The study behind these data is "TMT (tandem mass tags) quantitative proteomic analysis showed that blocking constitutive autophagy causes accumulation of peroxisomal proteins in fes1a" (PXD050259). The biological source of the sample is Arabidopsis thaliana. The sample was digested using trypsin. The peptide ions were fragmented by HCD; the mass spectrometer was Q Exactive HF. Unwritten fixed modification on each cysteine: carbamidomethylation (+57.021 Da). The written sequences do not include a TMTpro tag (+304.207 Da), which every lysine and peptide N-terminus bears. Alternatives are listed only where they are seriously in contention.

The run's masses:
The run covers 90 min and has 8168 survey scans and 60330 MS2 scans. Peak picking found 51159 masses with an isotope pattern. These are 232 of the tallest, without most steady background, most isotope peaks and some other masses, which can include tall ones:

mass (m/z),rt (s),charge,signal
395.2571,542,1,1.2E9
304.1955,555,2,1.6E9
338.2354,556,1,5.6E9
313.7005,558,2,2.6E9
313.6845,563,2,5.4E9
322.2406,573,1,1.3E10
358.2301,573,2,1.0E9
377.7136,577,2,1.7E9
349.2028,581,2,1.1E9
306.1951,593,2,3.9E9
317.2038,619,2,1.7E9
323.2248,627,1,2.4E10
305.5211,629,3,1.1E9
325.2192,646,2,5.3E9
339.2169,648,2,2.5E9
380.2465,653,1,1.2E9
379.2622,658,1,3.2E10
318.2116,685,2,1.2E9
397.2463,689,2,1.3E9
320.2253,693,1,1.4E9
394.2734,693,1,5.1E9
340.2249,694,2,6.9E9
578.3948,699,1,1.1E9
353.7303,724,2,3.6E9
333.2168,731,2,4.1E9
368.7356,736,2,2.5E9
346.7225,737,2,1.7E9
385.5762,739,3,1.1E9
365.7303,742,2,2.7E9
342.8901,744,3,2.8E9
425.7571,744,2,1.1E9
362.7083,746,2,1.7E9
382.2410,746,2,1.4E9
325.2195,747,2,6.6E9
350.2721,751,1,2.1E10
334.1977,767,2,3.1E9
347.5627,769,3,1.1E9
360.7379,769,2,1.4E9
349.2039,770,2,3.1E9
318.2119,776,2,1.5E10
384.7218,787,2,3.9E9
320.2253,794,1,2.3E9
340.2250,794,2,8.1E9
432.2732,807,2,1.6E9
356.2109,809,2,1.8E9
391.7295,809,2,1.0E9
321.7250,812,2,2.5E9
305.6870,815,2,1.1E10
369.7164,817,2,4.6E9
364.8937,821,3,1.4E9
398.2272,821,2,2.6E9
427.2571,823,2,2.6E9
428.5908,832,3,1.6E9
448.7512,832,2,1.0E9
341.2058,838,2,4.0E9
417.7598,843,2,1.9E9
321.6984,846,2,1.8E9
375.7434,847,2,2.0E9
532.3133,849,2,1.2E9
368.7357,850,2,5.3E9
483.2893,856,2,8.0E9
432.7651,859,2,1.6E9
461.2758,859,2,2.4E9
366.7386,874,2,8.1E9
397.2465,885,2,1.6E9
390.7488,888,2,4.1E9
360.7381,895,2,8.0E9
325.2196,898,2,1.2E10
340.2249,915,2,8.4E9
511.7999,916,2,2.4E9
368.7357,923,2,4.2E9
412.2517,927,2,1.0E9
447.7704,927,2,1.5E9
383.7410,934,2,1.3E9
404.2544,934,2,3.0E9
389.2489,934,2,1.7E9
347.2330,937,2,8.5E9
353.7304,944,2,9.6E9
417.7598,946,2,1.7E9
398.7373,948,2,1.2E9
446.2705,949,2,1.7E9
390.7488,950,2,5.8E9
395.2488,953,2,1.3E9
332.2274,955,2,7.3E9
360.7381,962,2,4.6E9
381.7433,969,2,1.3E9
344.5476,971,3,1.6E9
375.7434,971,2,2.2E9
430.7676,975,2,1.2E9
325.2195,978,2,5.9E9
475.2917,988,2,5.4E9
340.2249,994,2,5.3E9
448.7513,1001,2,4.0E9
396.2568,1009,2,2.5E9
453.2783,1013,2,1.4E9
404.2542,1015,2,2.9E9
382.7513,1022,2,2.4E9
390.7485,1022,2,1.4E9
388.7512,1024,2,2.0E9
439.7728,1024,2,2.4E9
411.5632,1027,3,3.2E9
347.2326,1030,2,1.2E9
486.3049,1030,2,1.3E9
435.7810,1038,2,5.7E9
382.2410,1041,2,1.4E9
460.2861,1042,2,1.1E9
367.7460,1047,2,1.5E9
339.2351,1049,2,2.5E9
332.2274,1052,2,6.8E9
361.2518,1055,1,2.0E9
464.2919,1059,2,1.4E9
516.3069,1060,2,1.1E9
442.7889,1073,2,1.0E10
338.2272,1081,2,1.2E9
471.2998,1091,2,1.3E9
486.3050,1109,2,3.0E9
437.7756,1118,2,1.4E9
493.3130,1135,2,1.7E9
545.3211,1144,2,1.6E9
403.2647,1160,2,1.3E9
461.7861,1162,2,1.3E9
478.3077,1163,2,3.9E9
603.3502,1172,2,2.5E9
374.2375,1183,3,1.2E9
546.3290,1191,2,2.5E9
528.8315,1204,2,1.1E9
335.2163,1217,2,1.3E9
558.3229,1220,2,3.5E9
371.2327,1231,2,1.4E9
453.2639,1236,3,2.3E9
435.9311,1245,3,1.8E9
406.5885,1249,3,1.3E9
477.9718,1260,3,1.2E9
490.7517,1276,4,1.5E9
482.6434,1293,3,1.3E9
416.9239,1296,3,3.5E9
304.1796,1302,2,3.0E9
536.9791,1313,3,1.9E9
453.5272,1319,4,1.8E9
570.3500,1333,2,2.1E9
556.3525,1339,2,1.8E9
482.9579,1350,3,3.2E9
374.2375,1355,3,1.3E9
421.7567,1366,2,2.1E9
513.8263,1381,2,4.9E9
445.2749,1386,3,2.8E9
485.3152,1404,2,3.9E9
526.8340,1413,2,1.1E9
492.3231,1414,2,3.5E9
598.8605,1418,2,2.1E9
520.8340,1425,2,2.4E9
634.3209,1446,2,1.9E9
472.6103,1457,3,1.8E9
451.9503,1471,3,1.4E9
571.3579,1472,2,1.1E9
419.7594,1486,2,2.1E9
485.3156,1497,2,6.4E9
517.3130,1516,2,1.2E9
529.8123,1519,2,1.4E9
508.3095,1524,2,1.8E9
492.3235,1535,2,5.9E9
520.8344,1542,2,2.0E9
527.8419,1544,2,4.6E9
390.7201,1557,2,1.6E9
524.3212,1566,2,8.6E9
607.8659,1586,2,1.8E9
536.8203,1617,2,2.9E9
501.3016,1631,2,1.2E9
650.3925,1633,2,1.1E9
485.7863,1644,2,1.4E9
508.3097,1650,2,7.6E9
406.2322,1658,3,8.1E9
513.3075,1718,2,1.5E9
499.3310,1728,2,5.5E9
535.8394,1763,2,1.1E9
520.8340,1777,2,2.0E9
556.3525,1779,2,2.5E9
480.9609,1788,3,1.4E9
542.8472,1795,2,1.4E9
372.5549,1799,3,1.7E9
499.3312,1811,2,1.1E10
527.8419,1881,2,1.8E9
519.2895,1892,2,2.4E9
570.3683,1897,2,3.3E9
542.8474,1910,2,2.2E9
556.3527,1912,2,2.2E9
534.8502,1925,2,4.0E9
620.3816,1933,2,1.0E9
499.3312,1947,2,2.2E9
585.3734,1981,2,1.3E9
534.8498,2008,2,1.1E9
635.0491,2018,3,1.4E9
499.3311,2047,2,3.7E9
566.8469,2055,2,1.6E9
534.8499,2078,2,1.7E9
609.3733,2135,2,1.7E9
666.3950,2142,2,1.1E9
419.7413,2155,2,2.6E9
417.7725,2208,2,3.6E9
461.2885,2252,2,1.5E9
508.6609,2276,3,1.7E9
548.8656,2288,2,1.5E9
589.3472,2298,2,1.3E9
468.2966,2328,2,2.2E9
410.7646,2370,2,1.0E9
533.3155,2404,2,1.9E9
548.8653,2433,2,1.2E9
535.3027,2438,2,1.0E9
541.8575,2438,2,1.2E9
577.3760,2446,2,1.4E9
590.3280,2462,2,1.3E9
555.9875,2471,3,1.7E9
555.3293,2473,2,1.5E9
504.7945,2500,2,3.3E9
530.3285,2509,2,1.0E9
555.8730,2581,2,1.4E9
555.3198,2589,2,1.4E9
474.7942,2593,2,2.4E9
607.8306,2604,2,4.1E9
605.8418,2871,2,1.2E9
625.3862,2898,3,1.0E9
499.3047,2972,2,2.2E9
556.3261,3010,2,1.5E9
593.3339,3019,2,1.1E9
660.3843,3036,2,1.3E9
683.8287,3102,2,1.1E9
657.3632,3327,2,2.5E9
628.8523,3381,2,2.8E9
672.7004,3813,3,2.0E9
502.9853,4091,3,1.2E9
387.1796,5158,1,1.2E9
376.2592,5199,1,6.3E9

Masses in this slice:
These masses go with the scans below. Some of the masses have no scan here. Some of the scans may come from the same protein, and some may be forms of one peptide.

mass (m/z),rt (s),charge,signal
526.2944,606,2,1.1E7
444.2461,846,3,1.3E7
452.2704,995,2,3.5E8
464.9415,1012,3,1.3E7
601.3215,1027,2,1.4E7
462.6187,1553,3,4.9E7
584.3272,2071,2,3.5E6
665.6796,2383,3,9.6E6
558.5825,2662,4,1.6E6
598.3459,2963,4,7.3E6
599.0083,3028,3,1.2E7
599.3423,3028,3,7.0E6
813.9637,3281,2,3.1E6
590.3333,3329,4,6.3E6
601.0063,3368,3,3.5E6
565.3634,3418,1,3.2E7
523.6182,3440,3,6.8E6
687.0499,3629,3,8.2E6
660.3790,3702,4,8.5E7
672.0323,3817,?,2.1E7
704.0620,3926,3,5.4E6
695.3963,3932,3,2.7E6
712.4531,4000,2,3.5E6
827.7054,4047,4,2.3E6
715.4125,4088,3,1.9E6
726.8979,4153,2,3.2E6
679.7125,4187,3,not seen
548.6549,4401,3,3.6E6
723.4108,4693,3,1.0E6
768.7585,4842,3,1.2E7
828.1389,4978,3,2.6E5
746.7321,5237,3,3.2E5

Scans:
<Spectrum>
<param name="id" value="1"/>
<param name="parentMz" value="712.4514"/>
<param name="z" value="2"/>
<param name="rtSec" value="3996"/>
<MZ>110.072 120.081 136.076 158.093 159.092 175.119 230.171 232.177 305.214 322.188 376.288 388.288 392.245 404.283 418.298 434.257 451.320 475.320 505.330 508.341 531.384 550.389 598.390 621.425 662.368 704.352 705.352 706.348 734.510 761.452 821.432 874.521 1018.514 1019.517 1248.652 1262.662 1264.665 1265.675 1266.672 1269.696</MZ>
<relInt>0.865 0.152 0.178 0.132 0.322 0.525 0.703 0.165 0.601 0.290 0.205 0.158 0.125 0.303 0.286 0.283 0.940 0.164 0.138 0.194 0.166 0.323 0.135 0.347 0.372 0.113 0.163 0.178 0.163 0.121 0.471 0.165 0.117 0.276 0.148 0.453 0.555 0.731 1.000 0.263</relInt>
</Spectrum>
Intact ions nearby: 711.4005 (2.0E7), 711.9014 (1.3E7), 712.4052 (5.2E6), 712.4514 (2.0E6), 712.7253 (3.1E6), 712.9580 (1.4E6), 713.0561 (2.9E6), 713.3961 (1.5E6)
Peptide call: LLVEDVK 65% or LEDLVVK 15%
More than one sequence is compatible with the scan.
Peak assignments (top candidate): 305.21 = tag ion; 418.30 = b1; 451.32 = y1; 531.38 = b2; 550.39 = y2; 874.52 = b5

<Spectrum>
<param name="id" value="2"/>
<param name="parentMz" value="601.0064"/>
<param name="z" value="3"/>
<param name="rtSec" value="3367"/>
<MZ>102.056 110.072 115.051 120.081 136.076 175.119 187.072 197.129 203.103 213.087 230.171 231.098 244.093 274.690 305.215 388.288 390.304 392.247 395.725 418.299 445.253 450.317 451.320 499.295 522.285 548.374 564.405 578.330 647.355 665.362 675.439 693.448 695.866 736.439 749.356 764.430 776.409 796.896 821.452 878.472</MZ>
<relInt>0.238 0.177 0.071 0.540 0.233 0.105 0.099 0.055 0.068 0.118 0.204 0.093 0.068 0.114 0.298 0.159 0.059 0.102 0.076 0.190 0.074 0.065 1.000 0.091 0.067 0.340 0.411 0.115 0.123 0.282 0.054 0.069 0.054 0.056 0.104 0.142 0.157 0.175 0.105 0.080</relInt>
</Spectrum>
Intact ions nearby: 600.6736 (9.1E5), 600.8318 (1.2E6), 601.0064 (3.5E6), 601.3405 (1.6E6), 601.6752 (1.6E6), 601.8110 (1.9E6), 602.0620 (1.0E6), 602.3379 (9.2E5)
Peptide call: LCSVGGETELK 99%
Peak assignments: 102.06 = imm(E); 244.09 = internal GGE; 305.22 = tag ion; 390.30 = a1; 418.30 = b1; 451.32 = y1; 564.41 = y2; 578.33 = b2; 647.36 = b3-H2O; 665.36 = b3; 675.44 = y3-H2O; 693.45 = y3; 736.44 = a4; 764.43 = b4; 821.45 = b5; 878.47 = b6

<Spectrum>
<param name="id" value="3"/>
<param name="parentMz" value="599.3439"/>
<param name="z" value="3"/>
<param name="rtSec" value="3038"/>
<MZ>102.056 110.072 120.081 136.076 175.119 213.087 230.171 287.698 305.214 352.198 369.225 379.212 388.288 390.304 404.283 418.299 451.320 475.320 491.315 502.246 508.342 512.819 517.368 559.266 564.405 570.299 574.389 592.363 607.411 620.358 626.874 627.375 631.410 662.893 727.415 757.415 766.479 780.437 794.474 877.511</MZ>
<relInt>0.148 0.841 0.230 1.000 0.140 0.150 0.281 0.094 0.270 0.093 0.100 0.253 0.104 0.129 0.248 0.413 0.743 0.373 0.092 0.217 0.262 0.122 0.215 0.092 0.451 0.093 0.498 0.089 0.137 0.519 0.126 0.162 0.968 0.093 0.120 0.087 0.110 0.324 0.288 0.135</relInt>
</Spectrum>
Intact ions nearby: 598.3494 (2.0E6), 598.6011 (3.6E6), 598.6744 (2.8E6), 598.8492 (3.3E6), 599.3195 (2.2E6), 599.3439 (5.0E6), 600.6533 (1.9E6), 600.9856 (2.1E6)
Peptide call: VSEHMDNIIK with an M+2 precursor 99%
Peak assignments: 102.06 = imm(E); 110.07 = imm(H); 305.21 = tag ion; 379.21 = b4^2; 404.28 = b1; 451.32 = y1; 491.32 = b2; 502.25 = b6^2; 559.27 = b7^2; 564.41 = y2; 592.36 = a3; 620.36 = b3; 757.42 = b4

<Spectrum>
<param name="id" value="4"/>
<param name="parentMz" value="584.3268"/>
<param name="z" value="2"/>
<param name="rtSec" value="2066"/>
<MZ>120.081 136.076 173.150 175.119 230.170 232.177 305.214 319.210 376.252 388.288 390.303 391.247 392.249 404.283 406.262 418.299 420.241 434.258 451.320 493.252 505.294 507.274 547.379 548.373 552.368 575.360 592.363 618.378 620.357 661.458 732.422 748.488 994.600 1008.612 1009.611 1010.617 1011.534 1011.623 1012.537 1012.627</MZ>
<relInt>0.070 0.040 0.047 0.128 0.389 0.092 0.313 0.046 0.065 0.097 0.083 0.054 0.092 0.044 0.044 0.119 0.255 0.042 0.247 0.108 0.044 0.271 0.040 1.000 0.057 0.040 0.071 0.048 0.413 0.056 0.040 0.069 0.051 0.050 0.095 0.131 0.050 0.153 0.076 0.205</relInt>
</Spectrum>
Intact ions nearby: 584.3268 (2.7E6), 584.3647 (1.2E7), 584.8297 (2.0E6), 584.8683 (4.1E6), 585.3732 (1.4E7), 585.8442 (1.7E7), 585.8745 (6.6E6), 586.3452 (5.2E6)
Peptide call: VAAEGFNR 90%
Peak assignments: 120.08 = imm(F); 175.12 = y1; 305.21 = tag ion; 404.28 = b1; 493.25 = y4; 732.42 = b5

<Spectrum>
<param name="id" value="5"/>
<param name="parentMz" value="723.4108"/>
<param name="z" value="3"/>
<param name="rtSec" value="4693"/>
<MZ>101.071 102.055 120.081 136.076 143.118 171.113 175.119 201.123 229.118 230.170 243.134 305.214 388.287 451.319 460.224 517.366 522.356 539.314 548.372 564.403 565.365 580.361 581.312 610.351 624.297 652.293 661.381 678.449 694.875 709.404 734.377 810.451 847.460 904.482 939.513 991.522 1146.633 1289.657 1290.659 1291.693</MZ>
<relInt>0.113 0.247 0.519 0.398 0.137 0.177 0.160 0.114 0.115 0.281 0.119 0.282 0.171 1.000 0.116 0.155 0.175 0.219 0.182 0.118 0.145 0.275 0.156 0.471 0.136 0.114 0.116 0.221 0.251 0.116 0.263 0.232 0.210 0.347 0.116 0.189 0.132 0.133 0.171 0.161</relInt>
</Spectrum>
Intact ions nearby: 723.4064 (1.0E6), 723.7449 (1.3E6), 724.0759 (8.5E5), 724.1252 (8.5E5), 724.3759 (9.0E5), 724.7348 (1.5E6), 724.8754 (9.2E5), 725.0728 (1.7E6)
Peptide call: GWEGIGLEVITEEK 99%
Peak assignments: 102.06 = imm(E); 305.21 = tag ion; 451.32 = y1; 580.36 = y2; 661.38 = y9^2; 709.40 = y3; 734.38 = b4; 810.45 = y4; 847.46 = b5; 904.48 = b6

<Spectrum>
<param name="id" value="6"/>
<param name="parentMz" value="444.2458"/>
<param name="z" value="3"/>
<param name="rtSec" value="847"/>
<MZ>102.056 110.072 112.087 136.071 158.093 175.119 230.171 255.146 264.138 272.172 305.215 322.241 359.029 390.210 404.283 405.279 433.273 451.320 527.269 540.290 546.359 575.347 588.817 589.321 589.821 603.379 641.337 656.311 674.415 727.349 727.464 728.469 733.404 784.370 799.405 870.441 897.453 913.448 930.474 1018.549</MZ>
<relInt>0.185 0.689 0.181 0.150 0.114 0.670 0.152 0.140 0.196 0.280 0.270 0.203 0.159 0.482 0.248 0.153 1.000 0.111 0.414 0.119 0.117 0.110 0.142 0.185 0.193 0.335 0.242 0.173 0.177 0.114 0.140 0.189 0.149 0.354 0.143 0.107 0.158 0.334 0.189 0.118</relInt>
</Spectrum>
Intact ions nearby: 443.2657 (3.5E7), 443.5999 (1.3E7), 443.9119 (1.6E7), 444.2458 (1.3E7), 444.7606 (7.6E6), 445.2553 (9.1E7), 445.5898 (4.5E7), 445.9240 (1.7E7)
Peptide call: QLGAEHSQR with an M+1 precursor 99%
Peak assignments: 102.06 = imm(E); 110.07 = imm(H); 112.09 = imm(R-NH3); 158.09 = y1-NH3; 175.12 = y1; 264.14 = y4^2; 305.22 = tag ion; 390.21 = y3; 405.28 = a1; 433.27 = b1; 527.27 = y4; 546.36 = b2; 603.38 = b3; 656.31 = y5; 674.42 = b4; 727.35 = y6; 784.37 = y7; 897.45 = y8

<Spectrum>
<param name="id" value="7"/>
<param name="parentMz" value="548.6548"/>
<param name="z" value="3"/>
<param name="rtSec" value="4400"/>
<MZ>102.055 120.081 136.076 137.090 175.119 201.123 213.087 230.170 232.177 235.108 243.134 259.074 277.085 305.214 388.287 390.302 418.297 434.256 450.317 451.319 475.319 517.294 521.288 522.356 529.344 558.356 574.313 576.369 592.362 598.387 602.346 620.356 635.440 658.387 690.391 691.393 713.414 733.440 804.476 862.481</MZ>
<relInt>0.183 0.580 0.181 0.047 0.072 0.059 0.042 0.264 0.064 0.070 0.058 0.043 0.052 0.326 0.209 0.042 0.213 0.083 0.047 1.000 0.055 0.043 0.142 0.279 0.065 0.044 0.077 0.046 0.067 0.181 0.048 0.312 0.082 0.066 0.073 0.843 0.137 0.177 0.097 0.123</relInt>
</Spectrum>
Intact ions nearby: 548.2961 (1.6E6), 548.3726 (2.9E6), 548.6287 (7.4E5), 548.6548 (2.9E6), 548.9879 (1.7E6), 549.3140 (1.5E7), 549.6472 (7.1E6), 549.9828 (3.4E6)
Peptide call: ESVLEM(ox)LAK 99%
Peak assignments: 102.06 = imm(E); 305.21 = tag ion; 434.26 = b1; 451.32 = y1; 521.29 = b2; 522.36 = y2; 592.36 = a3; 602.35 = b3-H2O; 620.36 = b3; 635.44 = y3; 733.44 = b4; 862.48 = b5
Likely also present: IGTDIEDFK [z=3] - 475.32 = b2; 576.37 = b3; 598.39 = y2; 691.39 = b4; 713.41 = y3; 804.48 = b5

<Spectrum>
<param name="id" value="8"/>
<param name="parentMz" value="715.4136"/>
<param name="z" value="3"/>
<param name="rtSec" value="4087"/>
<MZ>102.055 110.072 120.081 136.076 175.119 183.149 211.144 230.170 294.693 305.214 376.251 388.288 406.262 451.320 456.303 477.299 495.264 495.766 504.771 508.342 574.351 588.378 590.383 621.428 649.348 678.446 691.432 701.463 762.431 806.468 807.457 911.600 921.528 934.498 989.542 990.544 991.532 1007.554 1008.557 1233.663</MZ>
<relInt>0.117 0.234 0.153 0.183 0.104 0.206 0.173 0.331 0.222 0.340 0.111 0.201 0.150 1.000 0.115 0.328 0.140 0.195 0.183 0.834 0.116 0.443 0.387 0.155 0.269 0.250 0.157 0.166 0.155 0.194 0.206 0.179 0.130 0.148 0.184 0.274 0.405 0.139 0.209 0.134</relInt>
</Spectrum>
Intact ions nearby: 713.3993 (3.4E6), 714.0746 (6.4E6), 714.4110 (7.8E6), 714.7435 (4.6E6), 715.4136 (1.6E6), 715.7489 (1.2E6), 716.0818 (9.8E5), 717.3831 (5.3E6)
Peptide call: AEGSIGDGLEPILHK 99%
Peak assignments: 102.06 = imm(E); 110.07 = imm(H); 294.69 = y2^2; 305.21 = tag ion; 376.25 = b1; 451.32 = y1; 456.30 = y5^2; 477.30 = a2; 588.38 = y2; 649.35 = b4; 701.46 = y3; 762.43 = b5; 911.60 = y5
Likely also present: TALTDNSIVDQGLGK [z=3] - 508.34 = y2; 590.38 = b3; 621.43 = y3; 678.45 = y4; 691.43 = b4; 921.53 = y6

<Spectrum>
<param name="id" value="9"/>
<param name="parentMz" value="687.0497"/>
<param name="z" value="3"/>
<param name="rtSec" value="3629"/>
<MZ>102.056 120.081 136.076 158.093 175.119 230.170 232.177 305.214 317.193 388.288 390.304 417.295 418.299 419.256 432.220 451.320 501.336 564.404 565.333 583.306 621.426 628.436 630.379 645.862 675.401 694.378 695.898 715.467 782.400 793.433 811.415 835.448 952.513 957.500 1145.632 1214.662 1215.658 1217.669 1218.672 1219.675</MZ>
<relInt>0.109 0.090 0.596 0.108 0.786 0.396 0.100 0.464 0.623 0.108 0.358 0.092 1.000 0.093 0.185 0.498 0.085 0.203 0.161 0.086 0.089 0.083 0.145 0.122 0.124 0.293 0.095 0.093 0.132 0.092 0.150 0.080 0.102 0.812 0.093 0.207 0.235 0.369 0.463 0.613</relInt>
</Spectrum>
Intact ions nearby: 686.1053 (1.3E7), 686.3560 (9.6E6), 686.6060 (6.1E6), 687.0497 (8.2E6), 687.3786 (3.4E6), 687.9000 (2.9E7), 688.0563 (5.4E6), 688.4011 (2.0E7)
Peptide call: NFTDVDDKIIDR 90%
Peak assignments: 120.08 = imm(F); 158.09 = y1-NH3; 175.12 = y1; 305.21 = tag ion; 419.26 = b1; 630.38 = y8-H2O^2; 782.40 = b4
Likely also present: LPLSVEDAAR [z=2] - 317.19 = y3; 432.22 = y4; 628.44 = b3; 715.47 = b4; 957.50 = y9

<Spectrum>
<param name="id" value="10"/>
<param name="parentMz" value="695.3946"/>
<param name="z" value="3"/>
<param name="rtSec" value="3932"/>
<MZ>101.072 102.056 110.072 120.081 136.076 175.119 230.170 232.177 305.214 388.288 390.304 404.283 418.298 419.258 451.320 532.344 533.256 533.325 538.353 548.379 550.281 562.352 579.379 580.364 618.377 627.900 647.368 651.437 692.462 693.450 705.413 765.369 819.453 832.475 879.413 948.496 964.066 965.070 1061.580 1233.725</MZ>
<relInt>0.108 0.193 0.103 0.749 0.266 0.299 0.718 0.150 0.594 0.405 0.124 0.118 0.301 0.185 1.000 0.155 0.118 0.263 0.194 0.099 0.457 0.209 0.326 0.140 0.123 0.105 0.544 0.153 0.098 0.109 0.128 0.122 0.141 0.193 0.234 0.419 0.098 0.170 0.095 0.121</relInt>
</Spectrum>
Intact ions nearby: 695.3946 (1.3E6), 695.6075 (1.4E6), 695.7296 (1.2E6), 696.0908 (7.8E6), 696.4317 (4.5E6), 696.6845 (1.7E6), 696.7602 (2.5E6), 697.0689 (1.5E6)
Peptide call: IEASGGELTETLQK 99%
Peak assignments: 101.07 = imm(Q); 102.06 = imm(E); 305.21 = tag ion; 390.30 = a1; 418.30 = b1; 451.32 = y1; 562.35 = y2-NH3; 579.38 = y2; 618.38 = b3; 692.46 = y3; 705.41 = b4; 819.45 = b6; 948.50 = b7; 1061.58 = b8

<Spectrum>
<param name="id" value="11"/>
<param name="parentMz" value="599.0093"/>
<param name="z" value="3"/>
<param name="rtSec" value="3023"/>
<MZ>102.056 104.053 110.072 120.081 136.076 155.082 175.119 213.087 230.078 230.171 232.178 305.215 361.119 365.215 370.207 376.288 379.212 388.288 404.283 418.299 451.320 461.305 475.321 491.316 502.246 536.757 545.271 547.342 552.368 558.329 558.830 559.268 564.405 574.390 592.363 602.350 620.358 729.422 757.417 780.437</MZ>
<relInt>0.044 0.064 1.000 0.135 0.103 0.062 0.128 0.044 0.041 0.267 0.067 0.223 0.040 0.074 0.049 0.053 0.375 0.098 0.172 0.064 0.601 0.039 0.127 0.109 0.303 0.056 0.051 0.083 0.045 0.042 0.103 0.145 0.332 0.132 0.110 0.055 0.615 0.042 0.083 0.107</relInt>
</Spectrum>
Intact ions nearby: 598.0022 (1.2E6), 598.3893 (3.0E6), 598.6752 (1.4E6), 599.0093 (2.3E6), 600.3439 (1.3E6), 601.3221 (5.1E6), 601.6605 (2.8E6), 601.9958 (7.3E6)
Peptide call: VSEHMDNIIK with an M+1 precursor 99%
Peak assignments: 102.06 = imm(E); 104.05 = imm(M); 110.07 = imm(H); 230.08 = internal DN; 305.22 = tag ion; 361.12 = internal MDN; 370.21 = b4-H2O^2; 376.29 = a1; 379.21 = b4^2; 404.28 = b1; 451.32 = y1; 491.32 = b2; 502.25 = b6^2; 559.27 = b7^2; 564.41 = y2; 592.36 = a3; 602.35 = b3-H2O; 620.36 = b3; 729.42 = a4; 757.42 = b4

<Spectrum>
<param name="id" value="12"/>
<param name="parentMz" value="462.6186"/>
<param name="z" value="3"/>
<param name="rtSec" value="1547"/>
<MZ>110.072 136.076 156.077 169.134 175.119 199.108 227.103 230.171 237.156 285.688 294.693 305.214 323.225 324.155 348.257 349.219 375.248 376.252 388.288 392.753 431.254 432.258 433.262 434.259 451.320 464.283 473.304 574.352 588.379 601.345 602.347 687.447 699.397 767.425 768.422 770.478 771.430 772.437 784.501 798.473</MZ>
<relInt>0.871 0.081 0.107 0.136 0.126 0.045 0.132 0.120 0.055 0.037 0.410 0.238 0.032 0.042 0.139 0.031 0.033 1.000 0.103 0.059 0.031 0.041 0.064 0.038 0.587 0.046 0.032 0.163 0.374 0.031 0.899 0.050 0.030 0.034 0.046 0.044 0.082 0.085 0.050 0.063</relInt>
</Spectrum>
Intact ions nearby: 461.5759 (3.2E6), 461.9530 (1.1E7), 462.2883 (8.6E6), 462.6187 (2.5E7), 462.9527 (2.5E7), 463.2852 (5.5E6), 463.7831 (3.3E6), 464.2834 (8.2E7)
Peptide call: APEPVHK 99%
Peak assignments: 110.07 = imm(H); 199.11 = internal PE-CO; 227.10 = internal PE; 294.69 = y2^2; 305.21 = tag ion; 324.16 = internal PEP; 348.26 = a1; 376.25 = b1; 392.75 = y4^2; 451.32 = y1; 473.30 = b2; 574.35 = a3; 588.38 = y2; 602.35 = b3; 687.45 = y3; 699.40 = b4; 770.48 = a5; 784.50 = y4; 798.47 = b5

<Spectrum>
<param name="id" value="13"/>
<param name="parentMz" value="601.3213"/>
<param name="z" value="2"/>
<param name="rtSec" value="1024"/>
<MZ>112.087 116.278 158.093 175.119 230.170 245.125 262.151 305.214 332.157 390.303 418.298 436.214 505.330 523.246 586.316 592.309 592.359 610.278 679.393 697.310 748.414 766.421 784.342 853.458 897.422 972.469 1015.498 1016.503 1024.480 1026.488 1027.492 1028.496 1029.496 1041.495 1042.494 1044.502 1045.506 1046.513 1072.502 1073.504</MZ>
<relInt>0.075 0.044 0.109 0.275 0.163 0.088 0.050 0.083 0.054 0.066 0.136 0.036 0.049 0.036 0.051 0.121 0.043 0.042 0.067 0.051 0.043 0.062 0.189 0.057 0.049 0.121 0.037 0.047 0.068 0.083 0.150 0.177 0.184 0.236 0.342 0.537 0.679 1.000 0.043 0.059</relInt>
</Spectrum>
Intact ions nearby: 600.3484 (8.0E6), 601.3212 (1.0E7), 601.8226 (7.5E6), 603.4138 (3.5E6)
Peptide call: LSSSSSSSR 70% or ISSSSSSSR 30%
Leucine and isoleucine cannot be told apart here.
Peak assignments (top candidate): 112.09 = imm(R-NH3); 158.09 = y1-NH3; 175.12 = y1; 245.13 = y2-NH3; 262.15 = y2; 305.21 = tag ion; 332.16 = y3-NH3; 390.30 = a1; 418.30 = b1; 436.21 = y4; 505.33 = b2; 523.25 = y5; 592.31 = p-H2O^2; 592.36 = b3; 610.28 = y6; 679.39 = b4; 697.31 = y7; 748.41 = b5-H2O; 766.42 = b5; 784.34 = y8; 853.46 = b6

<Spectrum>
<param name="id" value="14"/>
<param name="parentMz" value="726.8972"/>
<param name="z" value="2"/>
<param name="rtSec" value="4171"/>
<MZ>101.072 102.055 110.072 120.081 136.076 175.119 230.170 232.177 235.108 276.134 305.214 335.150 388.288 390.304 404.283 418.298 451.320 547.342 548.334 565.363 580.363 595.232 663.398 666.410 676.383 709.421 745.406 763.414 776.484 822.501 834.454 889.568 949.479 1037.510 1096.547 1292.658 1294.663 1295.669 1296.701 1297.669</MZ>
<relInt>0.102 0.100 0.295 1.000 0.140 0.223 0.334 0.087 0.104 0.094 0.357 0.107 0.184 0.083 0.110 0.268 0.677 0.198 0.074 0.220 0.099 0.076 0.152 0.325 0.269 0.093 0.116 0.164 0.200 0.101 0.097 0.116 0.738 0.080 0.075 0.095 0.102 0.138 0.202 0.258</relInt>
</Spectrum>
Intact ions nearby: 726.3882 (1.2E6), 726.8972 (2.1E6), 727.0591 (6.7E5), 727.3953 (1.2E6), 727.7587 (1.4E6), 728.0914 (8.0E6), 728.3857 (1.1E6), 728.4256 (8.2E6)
Peptide call: VLIVEECMR 90%
Peak assignments: 102.06 = imm(E); 175.12 = y1; 305.21 = tag ion; 404.28 = b1; 595.23 = y4

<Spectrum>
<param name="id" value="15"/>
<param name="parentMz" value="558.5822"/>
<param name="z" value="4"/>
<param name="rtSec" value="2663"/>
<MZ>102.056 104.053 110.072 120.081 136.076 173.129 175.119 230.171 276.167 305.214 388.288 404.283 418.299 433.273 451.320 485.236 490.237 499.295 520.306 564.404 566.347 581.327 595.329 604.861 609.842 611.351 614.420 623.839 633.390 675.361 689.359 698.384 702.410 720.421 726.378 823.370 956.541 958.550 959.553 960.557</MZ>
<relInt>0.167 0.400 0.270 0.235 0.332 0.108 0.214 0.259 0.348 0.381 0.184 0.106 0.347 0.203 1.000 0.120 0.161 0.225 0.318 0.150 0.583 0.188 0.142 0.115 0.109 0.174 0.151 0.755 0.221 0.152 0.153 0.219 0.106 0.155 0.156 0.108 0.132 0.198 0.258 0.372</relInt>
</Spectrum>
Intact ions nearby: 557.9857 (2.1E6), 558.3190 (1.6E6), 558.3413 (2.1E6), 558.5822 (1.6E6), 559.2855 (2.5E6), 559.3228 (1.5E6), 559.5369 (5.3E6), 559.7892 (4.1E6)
Peptide call: SEQTAEGKDIIK 60% or TGGISVYPLTSSVRGK with an M+1 precursor 15%
More than one sequence is compatible with the scan.
Peak assignments (top candidate): 102.06 = imm(E); 305.21 = tag ion; 451.32 = y1; 564.40 = y2

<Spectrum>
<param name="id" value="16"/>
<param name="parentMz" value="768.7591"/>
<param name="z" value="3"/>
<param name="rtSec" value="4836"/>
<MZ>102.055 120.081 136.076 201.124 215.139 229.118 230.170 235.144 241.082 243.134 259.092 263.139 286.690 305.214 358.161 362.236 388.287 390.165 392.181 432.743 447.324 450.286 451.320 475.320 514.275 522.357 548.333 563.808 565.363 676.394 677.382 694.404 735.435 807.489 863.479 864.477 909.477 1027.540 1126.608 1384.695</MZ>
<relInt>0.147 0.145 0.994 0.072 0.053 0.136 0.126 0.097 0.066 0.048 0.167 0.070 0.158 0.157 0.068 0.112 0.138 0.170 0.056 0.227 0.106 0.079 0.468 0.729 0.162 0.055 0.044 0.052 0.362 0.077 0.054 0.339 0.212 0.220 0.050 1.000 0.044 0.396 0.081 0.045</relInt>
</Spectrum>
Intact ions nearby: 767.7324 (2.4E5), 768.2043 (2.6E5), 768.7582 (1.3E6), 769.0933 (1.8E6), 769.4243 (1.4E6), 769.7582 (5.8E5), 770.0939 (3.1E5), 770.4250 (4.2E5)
Peptide call: GIPYEYVEEILENK 99%
Peak assignments: 102.06 = imm(E); 136.08 = imm(Y); 201.12 = internal VE-CO; 215.14 = internal EI-CO; 229.12 = internal VE; 235.14 = internal YV-CO; 241.08 = internal EE-H2O; 243.13 = internal EI; 259.09 = internal EE; 263.14 = internal YV; 305.21 = tag ion; 358.16 = internal VEE; 362.24 = b1; 390.17 = internal PYE; 392.18 = internal EYV; 447.32 = a2; 451.32 = y1; 475.32 = b2; 548.33 = y2-NH3; 565.36 = y2; 676.39 = y3-H2O; 677.38 = y3-NH3; 694.40 = y3; 735.44 = b4; 807.49 = y4; 864.48 = b5; 1027.54 = b6; 1126.61 = b7; 1384.70 = b9

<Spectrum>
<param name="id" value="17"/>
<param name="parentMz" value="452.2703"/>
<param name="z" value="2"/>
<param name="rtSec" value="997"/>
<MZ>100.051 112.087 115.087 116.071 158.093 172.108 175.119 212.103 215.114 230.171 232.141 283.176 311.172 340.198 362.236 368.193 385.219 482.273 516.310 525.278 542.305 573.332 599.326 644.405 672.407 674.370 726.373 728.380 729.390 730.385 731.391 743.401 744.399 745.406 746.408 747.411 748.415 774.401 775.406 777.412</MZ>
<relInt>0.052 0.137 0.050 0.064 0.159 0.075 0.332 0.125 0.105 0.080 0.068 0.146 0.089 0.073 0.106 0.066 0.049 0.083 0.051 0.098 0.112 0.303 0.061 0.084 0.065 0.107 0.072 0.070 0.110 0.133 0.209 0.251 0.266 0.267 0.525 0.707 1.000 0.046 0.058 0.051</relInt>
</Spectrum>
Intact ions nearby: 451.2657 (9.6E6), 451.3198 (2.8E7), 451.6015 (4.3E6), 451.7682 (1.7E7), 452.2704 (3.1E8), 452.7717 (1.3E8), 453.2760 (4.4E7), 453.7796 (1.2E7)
Peptide call: GPGGVGR 99%
Peak assignments: 112.09 = imm(R-NH3); 158.09 = y1-NH3; 175.12 = y1; 212.10 = internal PGG; 215.11 = y2-NH3; 232.14 = y2; 311.17 = internal PGGV; 362.24 = b1; 368.19 = internal PGGVG; 516.31 = b3; 525.28 = y6-NH3; 542.31 = y6; 573.33 = b4; 644.41 = a5; 672.41 = b5

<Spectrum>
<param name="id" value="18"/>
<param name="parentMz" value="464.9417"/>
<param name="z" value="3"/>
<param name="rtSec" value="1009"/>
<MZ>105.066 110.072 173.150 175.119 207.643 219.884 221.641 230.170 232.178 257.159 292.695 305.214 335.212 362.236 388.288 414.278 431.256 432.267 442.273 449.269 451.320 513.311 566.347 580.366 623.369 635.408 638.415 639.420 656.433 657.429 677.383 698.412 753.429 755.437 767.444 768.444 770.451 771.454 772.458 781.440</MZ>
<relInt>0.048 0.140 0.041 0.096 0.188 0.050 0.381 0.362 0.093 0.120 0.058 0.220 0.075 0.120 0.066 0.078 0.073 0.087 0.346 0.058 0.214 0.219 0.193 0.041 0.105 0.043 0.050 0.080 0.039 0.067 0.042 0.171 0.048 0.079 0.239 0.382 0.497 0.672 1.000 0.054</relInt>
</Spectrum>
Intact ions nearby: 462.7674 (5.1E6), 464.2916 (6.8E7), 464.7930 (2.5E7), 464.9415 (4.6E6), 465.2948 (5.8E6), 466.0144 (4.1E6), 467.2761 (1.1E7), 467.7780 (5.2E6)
Peptide call: HAVSQDK 99%
Peak assignments: 110.07 = imm(H); 221.64 = b1^2; 257.16 = b2^2; 305.21 = tag ion; 414.28 = a1; 442.27 = b1; 451.32 = y1; 513.31 = b2; 566.35 = y2; 677.38 = y3-NH3; 781.44 = y4

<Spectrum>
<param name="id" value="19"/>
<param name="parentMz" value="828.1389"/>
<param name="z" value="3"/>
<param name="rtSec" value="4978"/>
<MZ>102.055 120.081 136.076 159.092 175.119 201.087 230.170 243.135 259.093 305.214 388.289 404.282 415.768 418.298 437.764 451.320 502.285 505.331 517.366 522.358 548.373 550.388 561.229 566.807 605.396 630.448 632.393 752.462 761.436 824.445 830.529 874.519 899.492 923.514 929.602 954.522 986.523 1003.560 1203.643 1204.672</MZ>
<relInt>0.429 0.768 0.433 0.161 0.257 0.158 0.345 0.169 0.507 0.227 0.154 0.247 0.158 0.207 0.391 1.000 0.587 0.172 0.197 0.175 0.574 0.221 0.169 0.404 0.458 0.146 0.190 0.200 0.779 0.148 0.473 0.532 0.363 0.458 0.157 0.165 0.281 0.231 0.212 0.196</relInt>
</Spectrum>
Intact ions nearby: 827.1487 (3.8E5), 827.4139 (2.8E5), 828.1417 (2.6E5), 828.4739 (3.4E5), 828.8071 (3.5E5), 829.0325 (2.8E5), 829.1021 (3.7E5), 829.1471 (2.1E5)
Peptide call: VLDELEEALLVSDFGPK 99%
Peak assignments: 102.06 = imm(E); 120.08 = imm(F); 201.09 = internal EA; 243.14 = internal EL; 259.09 = internal EE; 305.21 = tag ion; 404.28 = b1; 451.32 = y1; 517.37 = b2; 548.37 = y2; 605.40 = y3; 632.39 = b3; 752.46 = y4; 761.44 = b4; 874.52 = b5; 954.52 = y6; 1003.56 = b6; 1203.64 = b8

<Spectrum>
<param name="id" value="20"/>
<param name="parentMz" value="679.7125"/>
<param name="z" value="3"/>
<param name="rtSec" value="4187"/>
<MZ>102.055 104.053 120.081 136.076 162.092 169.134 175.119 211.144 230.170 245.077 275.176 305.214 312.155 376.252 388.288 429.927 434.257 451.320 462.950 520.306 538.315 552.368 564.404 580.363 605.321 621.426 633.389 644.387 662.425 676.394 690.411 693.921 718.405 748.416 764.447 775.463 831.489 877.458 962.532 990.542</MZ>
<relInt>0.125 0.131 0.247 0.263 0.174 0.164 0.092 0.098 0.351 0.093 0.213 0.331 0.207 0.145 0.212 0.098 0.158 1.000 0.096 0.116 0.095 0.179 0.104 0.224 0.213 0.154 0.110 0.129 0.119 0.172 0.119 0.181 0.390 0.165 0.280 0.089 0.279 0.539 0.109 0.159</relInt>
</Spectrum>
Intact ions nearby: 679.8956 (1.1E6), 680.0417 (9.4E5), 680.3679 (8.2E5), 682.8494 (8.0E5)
Peptide call: ENGLLMPVDPDTK 99%
Peak assignments: 102.06 = imm(E); 104.05 = imm(M); 305.21 = tag ion; 312.16 = internal PVD; 434.26 = b1; 451.32 = y1; 520.31 = a2; 552.37 = y2; 605.32 = b3; 690.41 = a4; 718.41 = b4; 764.45 = y4; 831.49 = b5; 962.53 = b6

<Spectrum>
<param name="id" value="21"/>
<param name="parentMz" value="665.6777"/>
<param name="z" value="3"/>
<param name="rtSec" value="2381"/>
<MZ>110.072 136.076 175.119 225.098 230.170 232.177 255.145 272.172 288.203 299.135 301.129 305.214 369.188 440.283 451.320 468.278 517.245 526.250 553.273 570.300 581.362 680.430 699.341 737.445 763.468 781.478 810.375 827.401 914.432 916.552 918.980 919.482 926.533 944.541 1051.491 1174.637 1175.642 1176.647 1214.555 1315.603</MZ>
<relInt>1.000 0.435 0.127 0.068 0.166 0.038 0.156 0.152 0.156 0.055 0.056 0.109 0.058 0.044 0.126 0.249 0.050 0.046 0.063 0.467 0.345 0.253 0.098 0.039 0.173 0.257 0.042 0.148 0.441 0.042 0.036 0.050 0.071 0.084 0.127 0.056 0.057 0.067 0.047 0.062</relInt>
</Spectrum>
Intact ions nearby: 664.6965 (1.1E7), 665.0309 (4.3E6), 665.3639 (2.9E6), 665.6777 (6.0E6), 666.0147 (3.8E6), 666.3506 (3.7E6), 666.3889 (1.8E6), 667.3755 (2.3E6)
Peptide call: YLVTYHSQEPSNPR 99%
Peak assignments: 110.07 = imm(H); 136.08 = imm(Y); 175.12 = y1; 225.10 = internal HS; 255.15 = y2-NH3; 272.17 = y2; 299.14 = internal PSN; 301.13 = internal YH; 305.21 = tag ion; 369.19 = y3-NH3; 440.28 = a1; 468.28 = b1; 517.25 = y9-H2O^2; 526.25 = y9^2; 553.27 = y5-NH3; 570.30 = y5; 581.36 = b2; 680.43 = b3; 699.34 = y6; 763.47 = b4-H2O; 781.48 = b4; 810.38 = y7-NH3; 827.40 = y7; 914.43 = y8; 916.55 = a5; 926.53 = b5-H2O; 944.54 = b5; 1051.49 = y9; 1214.56 = y10; 1315.60 = y11

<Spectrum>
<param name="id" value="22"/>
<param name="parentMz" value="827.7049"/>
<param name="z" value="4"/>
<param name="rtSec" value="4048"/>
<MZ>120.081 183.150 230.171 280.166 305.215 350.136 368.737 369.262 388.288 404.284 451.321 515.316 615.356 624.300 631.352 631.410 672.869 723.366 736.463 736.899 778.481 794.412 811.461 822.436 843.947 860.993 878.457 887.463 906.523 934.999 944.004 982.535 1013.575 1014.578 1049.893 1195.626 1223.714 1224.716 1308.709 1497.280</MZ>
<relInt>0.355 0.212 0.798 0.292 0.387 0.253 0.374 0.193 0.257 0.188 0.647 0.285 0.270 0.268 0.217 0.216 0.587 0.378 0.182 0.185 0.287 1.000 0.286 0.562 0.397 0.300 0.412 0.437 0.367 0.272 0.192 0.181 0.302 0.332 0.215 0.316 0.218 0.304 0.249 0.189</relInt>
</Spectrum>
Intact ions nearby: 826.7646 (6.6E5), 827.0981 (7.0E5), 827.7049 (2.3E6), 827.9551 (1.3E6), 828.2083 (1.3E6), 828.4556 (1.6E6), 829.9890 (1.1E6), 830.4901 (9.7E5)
Peptide call: KYEAEDQDVSLLLSEQDREK 99%
Peak assignments: 305.22 = tag ion; 368.74 = y3^2; 369.26 = b1^2; 451.32 = y1; 515.32 = b3^2; 615.36 = b5^2; 672.87 = b6^2; 736.46 = y3; 736.90 = b7^2; 794.41 = b8^2; 811.46 = y11^2; 843.95 = b9^2; 860.99 = y12^2; 878.46 = b10-H2O^2; 887.46 = b10^2; 935.00 = b11-H2O^2; 944.00 = b11^2; 982.54 = y14^2; 1195.63 = y7; 1308.71 = y8

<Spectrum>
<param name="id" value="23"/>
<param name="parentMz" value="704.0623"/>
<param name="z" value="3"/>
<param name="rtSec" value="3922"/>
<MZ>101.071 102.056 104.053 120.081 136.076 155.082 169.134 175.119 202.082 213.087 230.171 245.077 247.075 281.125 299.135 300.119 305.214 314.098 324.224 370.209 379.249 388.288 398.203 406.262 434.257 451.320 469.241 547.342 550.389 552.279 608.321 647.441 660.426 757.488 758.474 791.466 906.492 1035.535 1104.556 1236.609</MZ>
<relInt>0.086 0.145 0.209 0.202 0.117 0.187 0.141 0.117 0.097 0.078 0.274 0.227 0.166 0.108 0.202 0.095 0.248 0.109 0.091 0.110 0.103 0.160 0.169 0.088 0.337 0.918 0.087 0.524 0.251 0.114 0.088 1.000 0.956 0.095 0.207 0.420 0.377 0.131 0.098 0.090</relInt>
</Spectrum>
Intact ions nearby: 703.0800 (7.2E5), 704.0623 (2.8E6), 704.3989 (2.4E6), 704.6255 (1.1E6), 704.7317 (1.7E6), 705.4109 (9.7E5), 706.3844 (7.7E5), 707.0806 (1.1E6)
Peptide call: EILMDESNVQPVK 99%
Peak assignments: 101.07 = imm(Q); 102.06 = imm(E); 104.05 = imm(M); 202.08 = internal SN; 245.08 = internal DE; 247.08 = internal MD; 305.21 = tag ion; 324.22 = y3^2; 406.26 = a1; 434.26 = b1; 451.32 = y1; 547.34 = b2; 550.39 = y2; 647.44 = y3; 660.43 = b3; 757.49 = y4-H2O; 758.47 = y4-NH3; 791.47 = b4; 906.49 = b5; 1035.54 = b6; 1104.56 = b7-H2O; 1236.61 = b8

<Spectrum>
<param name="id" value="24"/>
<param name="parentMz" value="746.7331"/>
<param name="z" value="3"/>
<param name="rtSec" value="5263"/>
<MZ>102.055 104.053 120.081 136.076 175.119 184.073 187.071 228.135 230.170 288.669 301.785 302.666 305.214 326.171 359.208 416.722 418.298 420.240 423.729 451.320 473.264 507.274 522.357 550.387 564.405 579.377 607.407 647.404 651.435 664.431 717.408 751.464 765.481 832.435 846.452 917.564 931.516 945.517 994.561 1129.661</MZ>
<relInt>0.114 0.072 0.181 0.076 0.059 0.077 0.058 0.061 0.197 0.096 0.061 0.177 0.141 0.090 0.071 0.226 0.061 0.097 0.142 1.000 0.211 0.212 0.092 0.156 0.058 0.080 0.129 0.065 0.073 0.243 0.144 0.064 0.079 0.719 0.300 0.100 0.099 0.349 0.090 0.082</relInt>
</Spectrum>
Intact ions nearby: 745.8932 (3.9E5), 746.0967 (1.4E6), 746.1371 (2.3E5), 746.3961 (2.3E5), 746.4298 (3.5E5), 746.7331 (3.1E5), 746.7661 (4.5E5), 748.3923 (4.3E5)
Peptide call: SDYEAPIQVVN(deam)HEK 40%
Peak assignments: 136.08 = imm(Y); 359.21 = y3^2; 416.72 = y4^2; 451.32 = y1; 507.27 = b2; 717.41 = y3; 832.44 = y4; 931.52 = y5

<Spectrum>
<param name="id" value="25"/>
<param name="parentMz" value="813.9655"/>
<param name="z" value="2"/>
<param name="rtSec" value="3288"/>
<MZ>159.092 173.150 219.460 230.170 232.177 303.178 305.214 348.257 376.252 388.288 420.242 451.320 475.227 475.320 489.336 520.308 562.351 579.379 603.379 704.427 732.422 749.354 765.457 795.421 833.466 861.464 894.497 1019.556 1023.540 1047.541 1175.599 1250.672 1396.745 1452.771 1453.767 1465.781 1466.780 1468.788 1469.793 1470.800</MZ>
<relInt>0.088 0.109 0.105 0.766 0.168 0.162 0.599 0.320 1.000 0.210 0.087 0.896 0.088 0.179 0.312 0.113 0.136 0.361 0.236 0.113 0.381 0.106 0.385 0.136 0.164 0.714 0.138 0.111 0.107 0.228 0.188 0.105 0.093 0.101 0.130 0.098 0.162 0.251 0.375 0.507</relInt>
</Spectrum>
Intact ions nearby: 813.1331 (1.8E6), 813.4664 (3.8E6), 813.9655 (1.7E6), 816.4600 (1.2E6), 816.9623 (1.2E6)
Peptide call: ALNEEWQK with an M+1 precursor 99%
Peak assignments: 159.09 = imm(W); 305.21 = tag ion; 348.26 = a1; 376.25 = b1; 451.32 = y1; 489.34 = b2; 562.35 = y2-NH3; 579.38 = y2; 603.38 = b3; 704.43 = a4; 732.42 = b4; 765.46 = y3; 833.47 = a5; 861.46 = b5; 894.50 = y4; 1023.54 = y5; 1047.54 = b6; 1175.60 = b7; 1250.67 = y7

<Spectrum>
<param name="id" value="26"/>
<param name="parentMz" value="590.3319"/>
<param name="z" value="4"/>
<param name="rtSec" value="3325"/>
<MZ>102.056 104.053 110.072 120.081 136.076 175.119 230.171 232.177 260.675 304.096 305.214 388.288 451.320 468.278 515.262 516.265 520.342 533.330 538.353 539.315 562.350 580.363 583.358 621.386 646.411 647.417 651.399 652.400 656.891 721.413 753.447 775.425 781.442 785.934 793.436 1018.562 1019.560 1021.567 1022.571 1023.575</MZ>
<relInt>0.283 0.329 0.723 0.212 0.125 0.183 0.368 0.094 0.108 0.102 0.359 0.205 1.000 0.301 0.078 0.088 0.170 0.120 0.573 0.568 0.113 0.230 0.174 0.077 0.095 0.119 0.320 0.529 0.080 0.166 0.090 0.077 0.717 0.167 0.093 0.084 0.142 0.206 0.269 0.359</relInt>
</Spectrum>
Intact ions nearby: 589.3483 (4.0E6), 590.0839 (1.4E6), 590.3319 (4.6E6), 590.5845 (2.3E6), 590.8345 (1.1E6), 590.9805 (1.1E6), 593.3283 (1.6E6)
Peptide call: GLKEEFEEHAEK 99%
Peak assignments: 102.06 = imm(E); 110.07 = imm(H); 120.08 = imm(F); 305.21 = tag ion; 451.32 = y1; 515.26 = y6-NH3^2; 562.35 = y2-H2O; 580.36 = y2; 583.36 = b5^2; 651.40 = y3; 656.89 = b6^2; 721.41 = b7^2; 785.93 = b8^2

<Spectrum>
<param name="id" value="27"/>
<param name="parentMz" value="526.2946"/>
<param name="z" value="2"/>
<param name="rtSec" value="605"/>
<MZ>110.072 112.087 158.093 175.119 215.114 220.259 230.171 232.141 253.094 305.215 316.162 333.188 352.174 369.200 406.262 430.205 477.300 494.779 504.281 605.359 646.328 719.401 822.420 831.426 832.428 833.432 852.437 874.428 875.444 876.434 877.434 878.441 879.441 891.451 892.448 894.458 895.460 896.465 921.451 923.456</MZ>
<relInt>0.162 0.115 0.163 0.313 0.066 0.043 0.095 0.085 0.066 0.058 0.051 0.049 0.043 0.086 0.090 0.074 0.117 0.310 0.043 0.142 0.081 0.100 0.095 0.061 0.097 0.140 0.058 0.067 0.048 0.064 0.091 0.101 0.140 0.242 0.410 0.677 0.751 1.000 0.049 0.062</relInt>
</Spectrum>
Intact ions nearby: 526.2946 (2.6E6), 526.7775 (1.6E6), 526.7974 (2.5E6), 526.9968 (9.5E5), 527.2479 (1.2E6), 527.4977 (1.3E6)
Peptide call: TAQNTGR 99%
Peak assignments: 112.09 = imm(R-NH3); 158.09 = y1-NH3; 175.12 = y1; 215.11 = y2-NH3; 232.14 = y2; 305.22 = tag ion; 316.16 = y3-NH3; 333.19 = y3; 406.26 = b1; 430.21 = y4-NH3; 477.30 = b2; 605.36 = b3; 646.33 = y6; 719.40 = b4

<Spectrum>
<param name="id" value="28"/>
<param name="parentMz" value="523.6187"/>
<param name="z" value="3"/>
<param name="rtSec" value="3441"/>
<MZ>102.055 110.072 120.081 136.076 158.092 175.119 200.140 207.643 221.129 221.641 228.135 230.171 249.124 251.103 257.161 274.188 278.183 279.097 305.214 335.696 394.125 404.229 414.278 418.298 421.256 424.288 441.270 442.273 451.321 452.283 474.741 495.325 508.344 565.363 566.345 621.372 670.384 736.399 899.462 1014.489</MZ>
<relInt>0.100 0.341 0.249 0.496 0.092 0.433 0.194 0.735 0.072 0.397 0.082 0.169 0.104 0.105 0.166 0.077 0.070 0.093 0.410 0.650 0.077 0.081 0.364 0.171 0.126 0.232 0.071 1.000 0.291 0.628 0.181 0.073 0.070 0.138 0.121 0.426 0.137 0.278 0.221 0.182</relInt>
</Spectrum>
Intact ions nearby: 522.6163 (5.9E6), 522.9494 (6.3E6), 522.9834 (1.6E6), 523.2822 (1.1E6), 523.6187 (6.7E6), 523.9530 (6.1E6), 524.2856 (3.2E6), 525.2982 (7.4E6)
Peptide call: HLDYDVTFVR 99%
Peak assignments: 110.07 = imm(H); 120.08 = imm(F); 136.08 = imm(Y); 158.09 = y1-NH3; 175.12 = y1; 221.13 = internal TF-CO; 221.64 = b1^2; 249.12 = internal TF; 251.10 = internal DY-CO; 257.16 = y2-NH3; 274.19 = y2; 278.18 = b2^2; 279.10 = internal DY; 305.21 = tag ion; 335.70 = b3^2; 394.13 = internal DYD; 404.23 = y3-NH3; 414.28 = a1; 421.26 = y3; 442.27 = b1; 474.74 = b5^2; 621.37 = y5; 670.38 = b3; 736.40 = y6; 899.46 = y7; 1014.49 = y8

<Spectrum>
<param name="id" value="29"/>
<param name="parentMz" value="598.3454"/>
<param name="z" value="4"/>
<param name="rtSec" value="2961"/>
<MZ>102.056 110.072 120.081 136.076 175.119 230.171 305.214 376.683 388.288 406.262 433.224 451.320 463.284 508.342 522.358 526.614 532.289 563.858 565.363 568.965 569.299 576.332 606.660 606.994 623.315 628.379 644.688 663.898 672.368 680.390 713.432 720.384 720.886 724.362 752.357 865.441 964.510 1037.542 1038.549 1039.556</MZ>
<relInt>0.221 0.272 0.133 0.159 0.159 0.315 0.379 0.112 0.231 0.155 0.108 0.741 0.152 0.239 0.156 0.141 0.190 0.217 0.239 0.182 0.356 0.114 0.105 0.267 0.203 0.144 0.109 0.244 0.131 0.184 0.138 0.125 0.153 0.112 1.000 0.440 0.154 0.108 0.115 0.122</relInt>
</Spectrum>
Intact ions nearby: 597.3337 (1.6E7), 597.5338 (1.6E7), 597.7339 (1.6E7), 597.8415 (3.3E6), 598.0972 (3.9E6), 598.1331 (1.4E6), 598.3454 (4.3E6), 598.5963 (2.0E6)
Peptide call: TGCEIVVAEGDKAK with an M+1 precursor 99%
Peak assignments: 102.06 = imm(E); 305.21 = tag ion; 406.26 = b1; 451.32 = y1; 463.28 = b2; 522.36 = y2; 563.86 = y5^2; 623.32 = b3; 628.38 = y6^2; 663.90 = y7^2; 713.43 = y8^2; 724.36 = a4; 752.36 = b4; 865.44 = b5; 964.51 = b6

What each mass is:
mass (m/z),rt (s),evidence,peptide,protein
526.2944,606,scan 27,TAQNTGR,TIF3B1
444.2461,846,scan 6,QLGAEHSQR with an M+1 precursor,PDH-E1 BETA (or a close relative)
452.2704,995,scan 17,GPGGVGR,PDH-E1 BETA (or a close relative)
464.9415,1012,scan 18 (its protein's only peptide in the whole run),HAVSQDK,MAGL5 (rests on one peptide)
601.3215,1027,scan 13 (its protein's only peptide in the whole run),LSSSSSSSR (I or L uncertain),At5g64816 (rests on one peptide)
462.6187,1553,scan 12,APEPVHK,TIF3B1
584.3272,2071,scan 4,VAAEGFNR,hypothetical protein (A0A7G2FAW0)
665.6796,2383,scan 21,YLVTYHSQEPSNPR,TIF3B1
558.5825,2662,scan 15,SEQTAEGKDIIK (uncertain),"At5g38830, if the peptide is right"
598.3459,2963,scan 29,TGCEIVVAEGDKAK with an M+1 precursor,CPFTSY
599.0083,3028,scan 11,VSEHMDNIIK with an M+1 precursor,At5g38830
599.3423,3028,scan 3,VSEHMDNIIK with an M+2 precursor,At5g38830
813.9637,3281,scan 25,ALNEEWQK with an M+1 precursor,a variant or close relative of TIF3B1
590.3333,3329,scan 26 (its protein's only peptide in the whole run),GLKEEFEEHAEK,ACBP6 (rests on one peptide)
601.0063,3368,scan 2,LCSVGGETELK,hypothetical protein (A0A7G2FAW0)
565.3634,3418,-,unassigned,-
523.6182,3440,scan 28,HLDYDVTFVR,At5g38830
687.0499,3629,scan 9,NFTDVDDKIIDR,At5g38830
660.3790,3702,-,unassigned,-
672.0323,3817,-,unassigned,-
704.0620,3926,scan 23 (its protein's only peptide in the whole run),EILMDESNVQPVK,PP2A3 (or a close relative) (rests on one peptide)
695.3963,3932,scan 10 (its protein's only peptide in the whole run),IEASGGELTETLQK,PPR4 (rests on one peptide)
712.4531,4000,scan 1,LLVEDVK (uncertain),"hypothetical protein (A0A7G2FAW0), if the peptide is right"
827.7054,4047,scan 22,KYEAEDQDVSLLLSEQDREK,TIF3B1
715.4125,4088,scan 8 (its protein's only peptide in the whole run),AEGSIGDGLEPILHK,SBT2.6 (rests on one peptide)
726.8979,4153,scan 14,VLIVEECMR,PDH-E1 BETA (or a close relative)
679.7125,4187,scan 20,ENGLLMPVDPDTK,a variant or close relative of TIF3B1
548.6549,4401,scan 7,ESVLEM(ox)LAK,CPFTSY
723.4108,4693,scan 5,GWEGIGLEVITEEK,GSTU5
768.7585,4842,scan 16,GIPYEYVEEILENK,GSTU5
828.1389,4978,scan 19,VLDELEEALLVSDFGPK,CPFTSY
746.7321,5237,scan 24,SDYEAPIQVVN(deam)HEK (only a guess),"hypothetical protein (A0A7G2FAW0), if the peptide is right"

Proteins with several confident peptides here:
- Scans 2 and 4: 2 peptides of hypothetical protein (AT9943_LOCUS20275, A0A7G2FAW0). These scans cover residues 1344-1351 and 1359-1369 of its 1664 residues. Scans 1 and 24 may belong here too.
- Scans 3, 9, 11 and 28: 3 peptides of Cysteine--tRNA ligase 2, cytoplasmic (At5g38830, B3LFA4). These scans cover residues 62-83 and 120-129 of its 511 residues. Scan 15 may belong here too.
- Scans 5 and 16: 2 peptides of Glutathione S-transferase U5 (GSTU5, P46421). These scans cover residues 29-42 and 170-183 of its 224 residues.
- Scans 6, 14 and 17: 3 peptides of Pyruvate dehydrogenase E1 component subunit beta-2, chloroplastic (PDH-E1 BETA, Q9C6Z3). These scans cover residues 199-214 and 338-346 of its 406 residues. Each could also come from a close relative.
- Scans 7, 19 and 29: 3 peptides of Cell division protein FtsY homolog, chloroplastic (CPFTSY, O80842). These scans cover residues 96-112, 142-150 and 218-231 of its 366 residues.
- Scans 12, 20, 21, 22, 25 and 27: 6 peptides of Eukaryotic translation initiation factor 3 subunit B (TIF3B1, Q9C5Z1) or of its close relatives.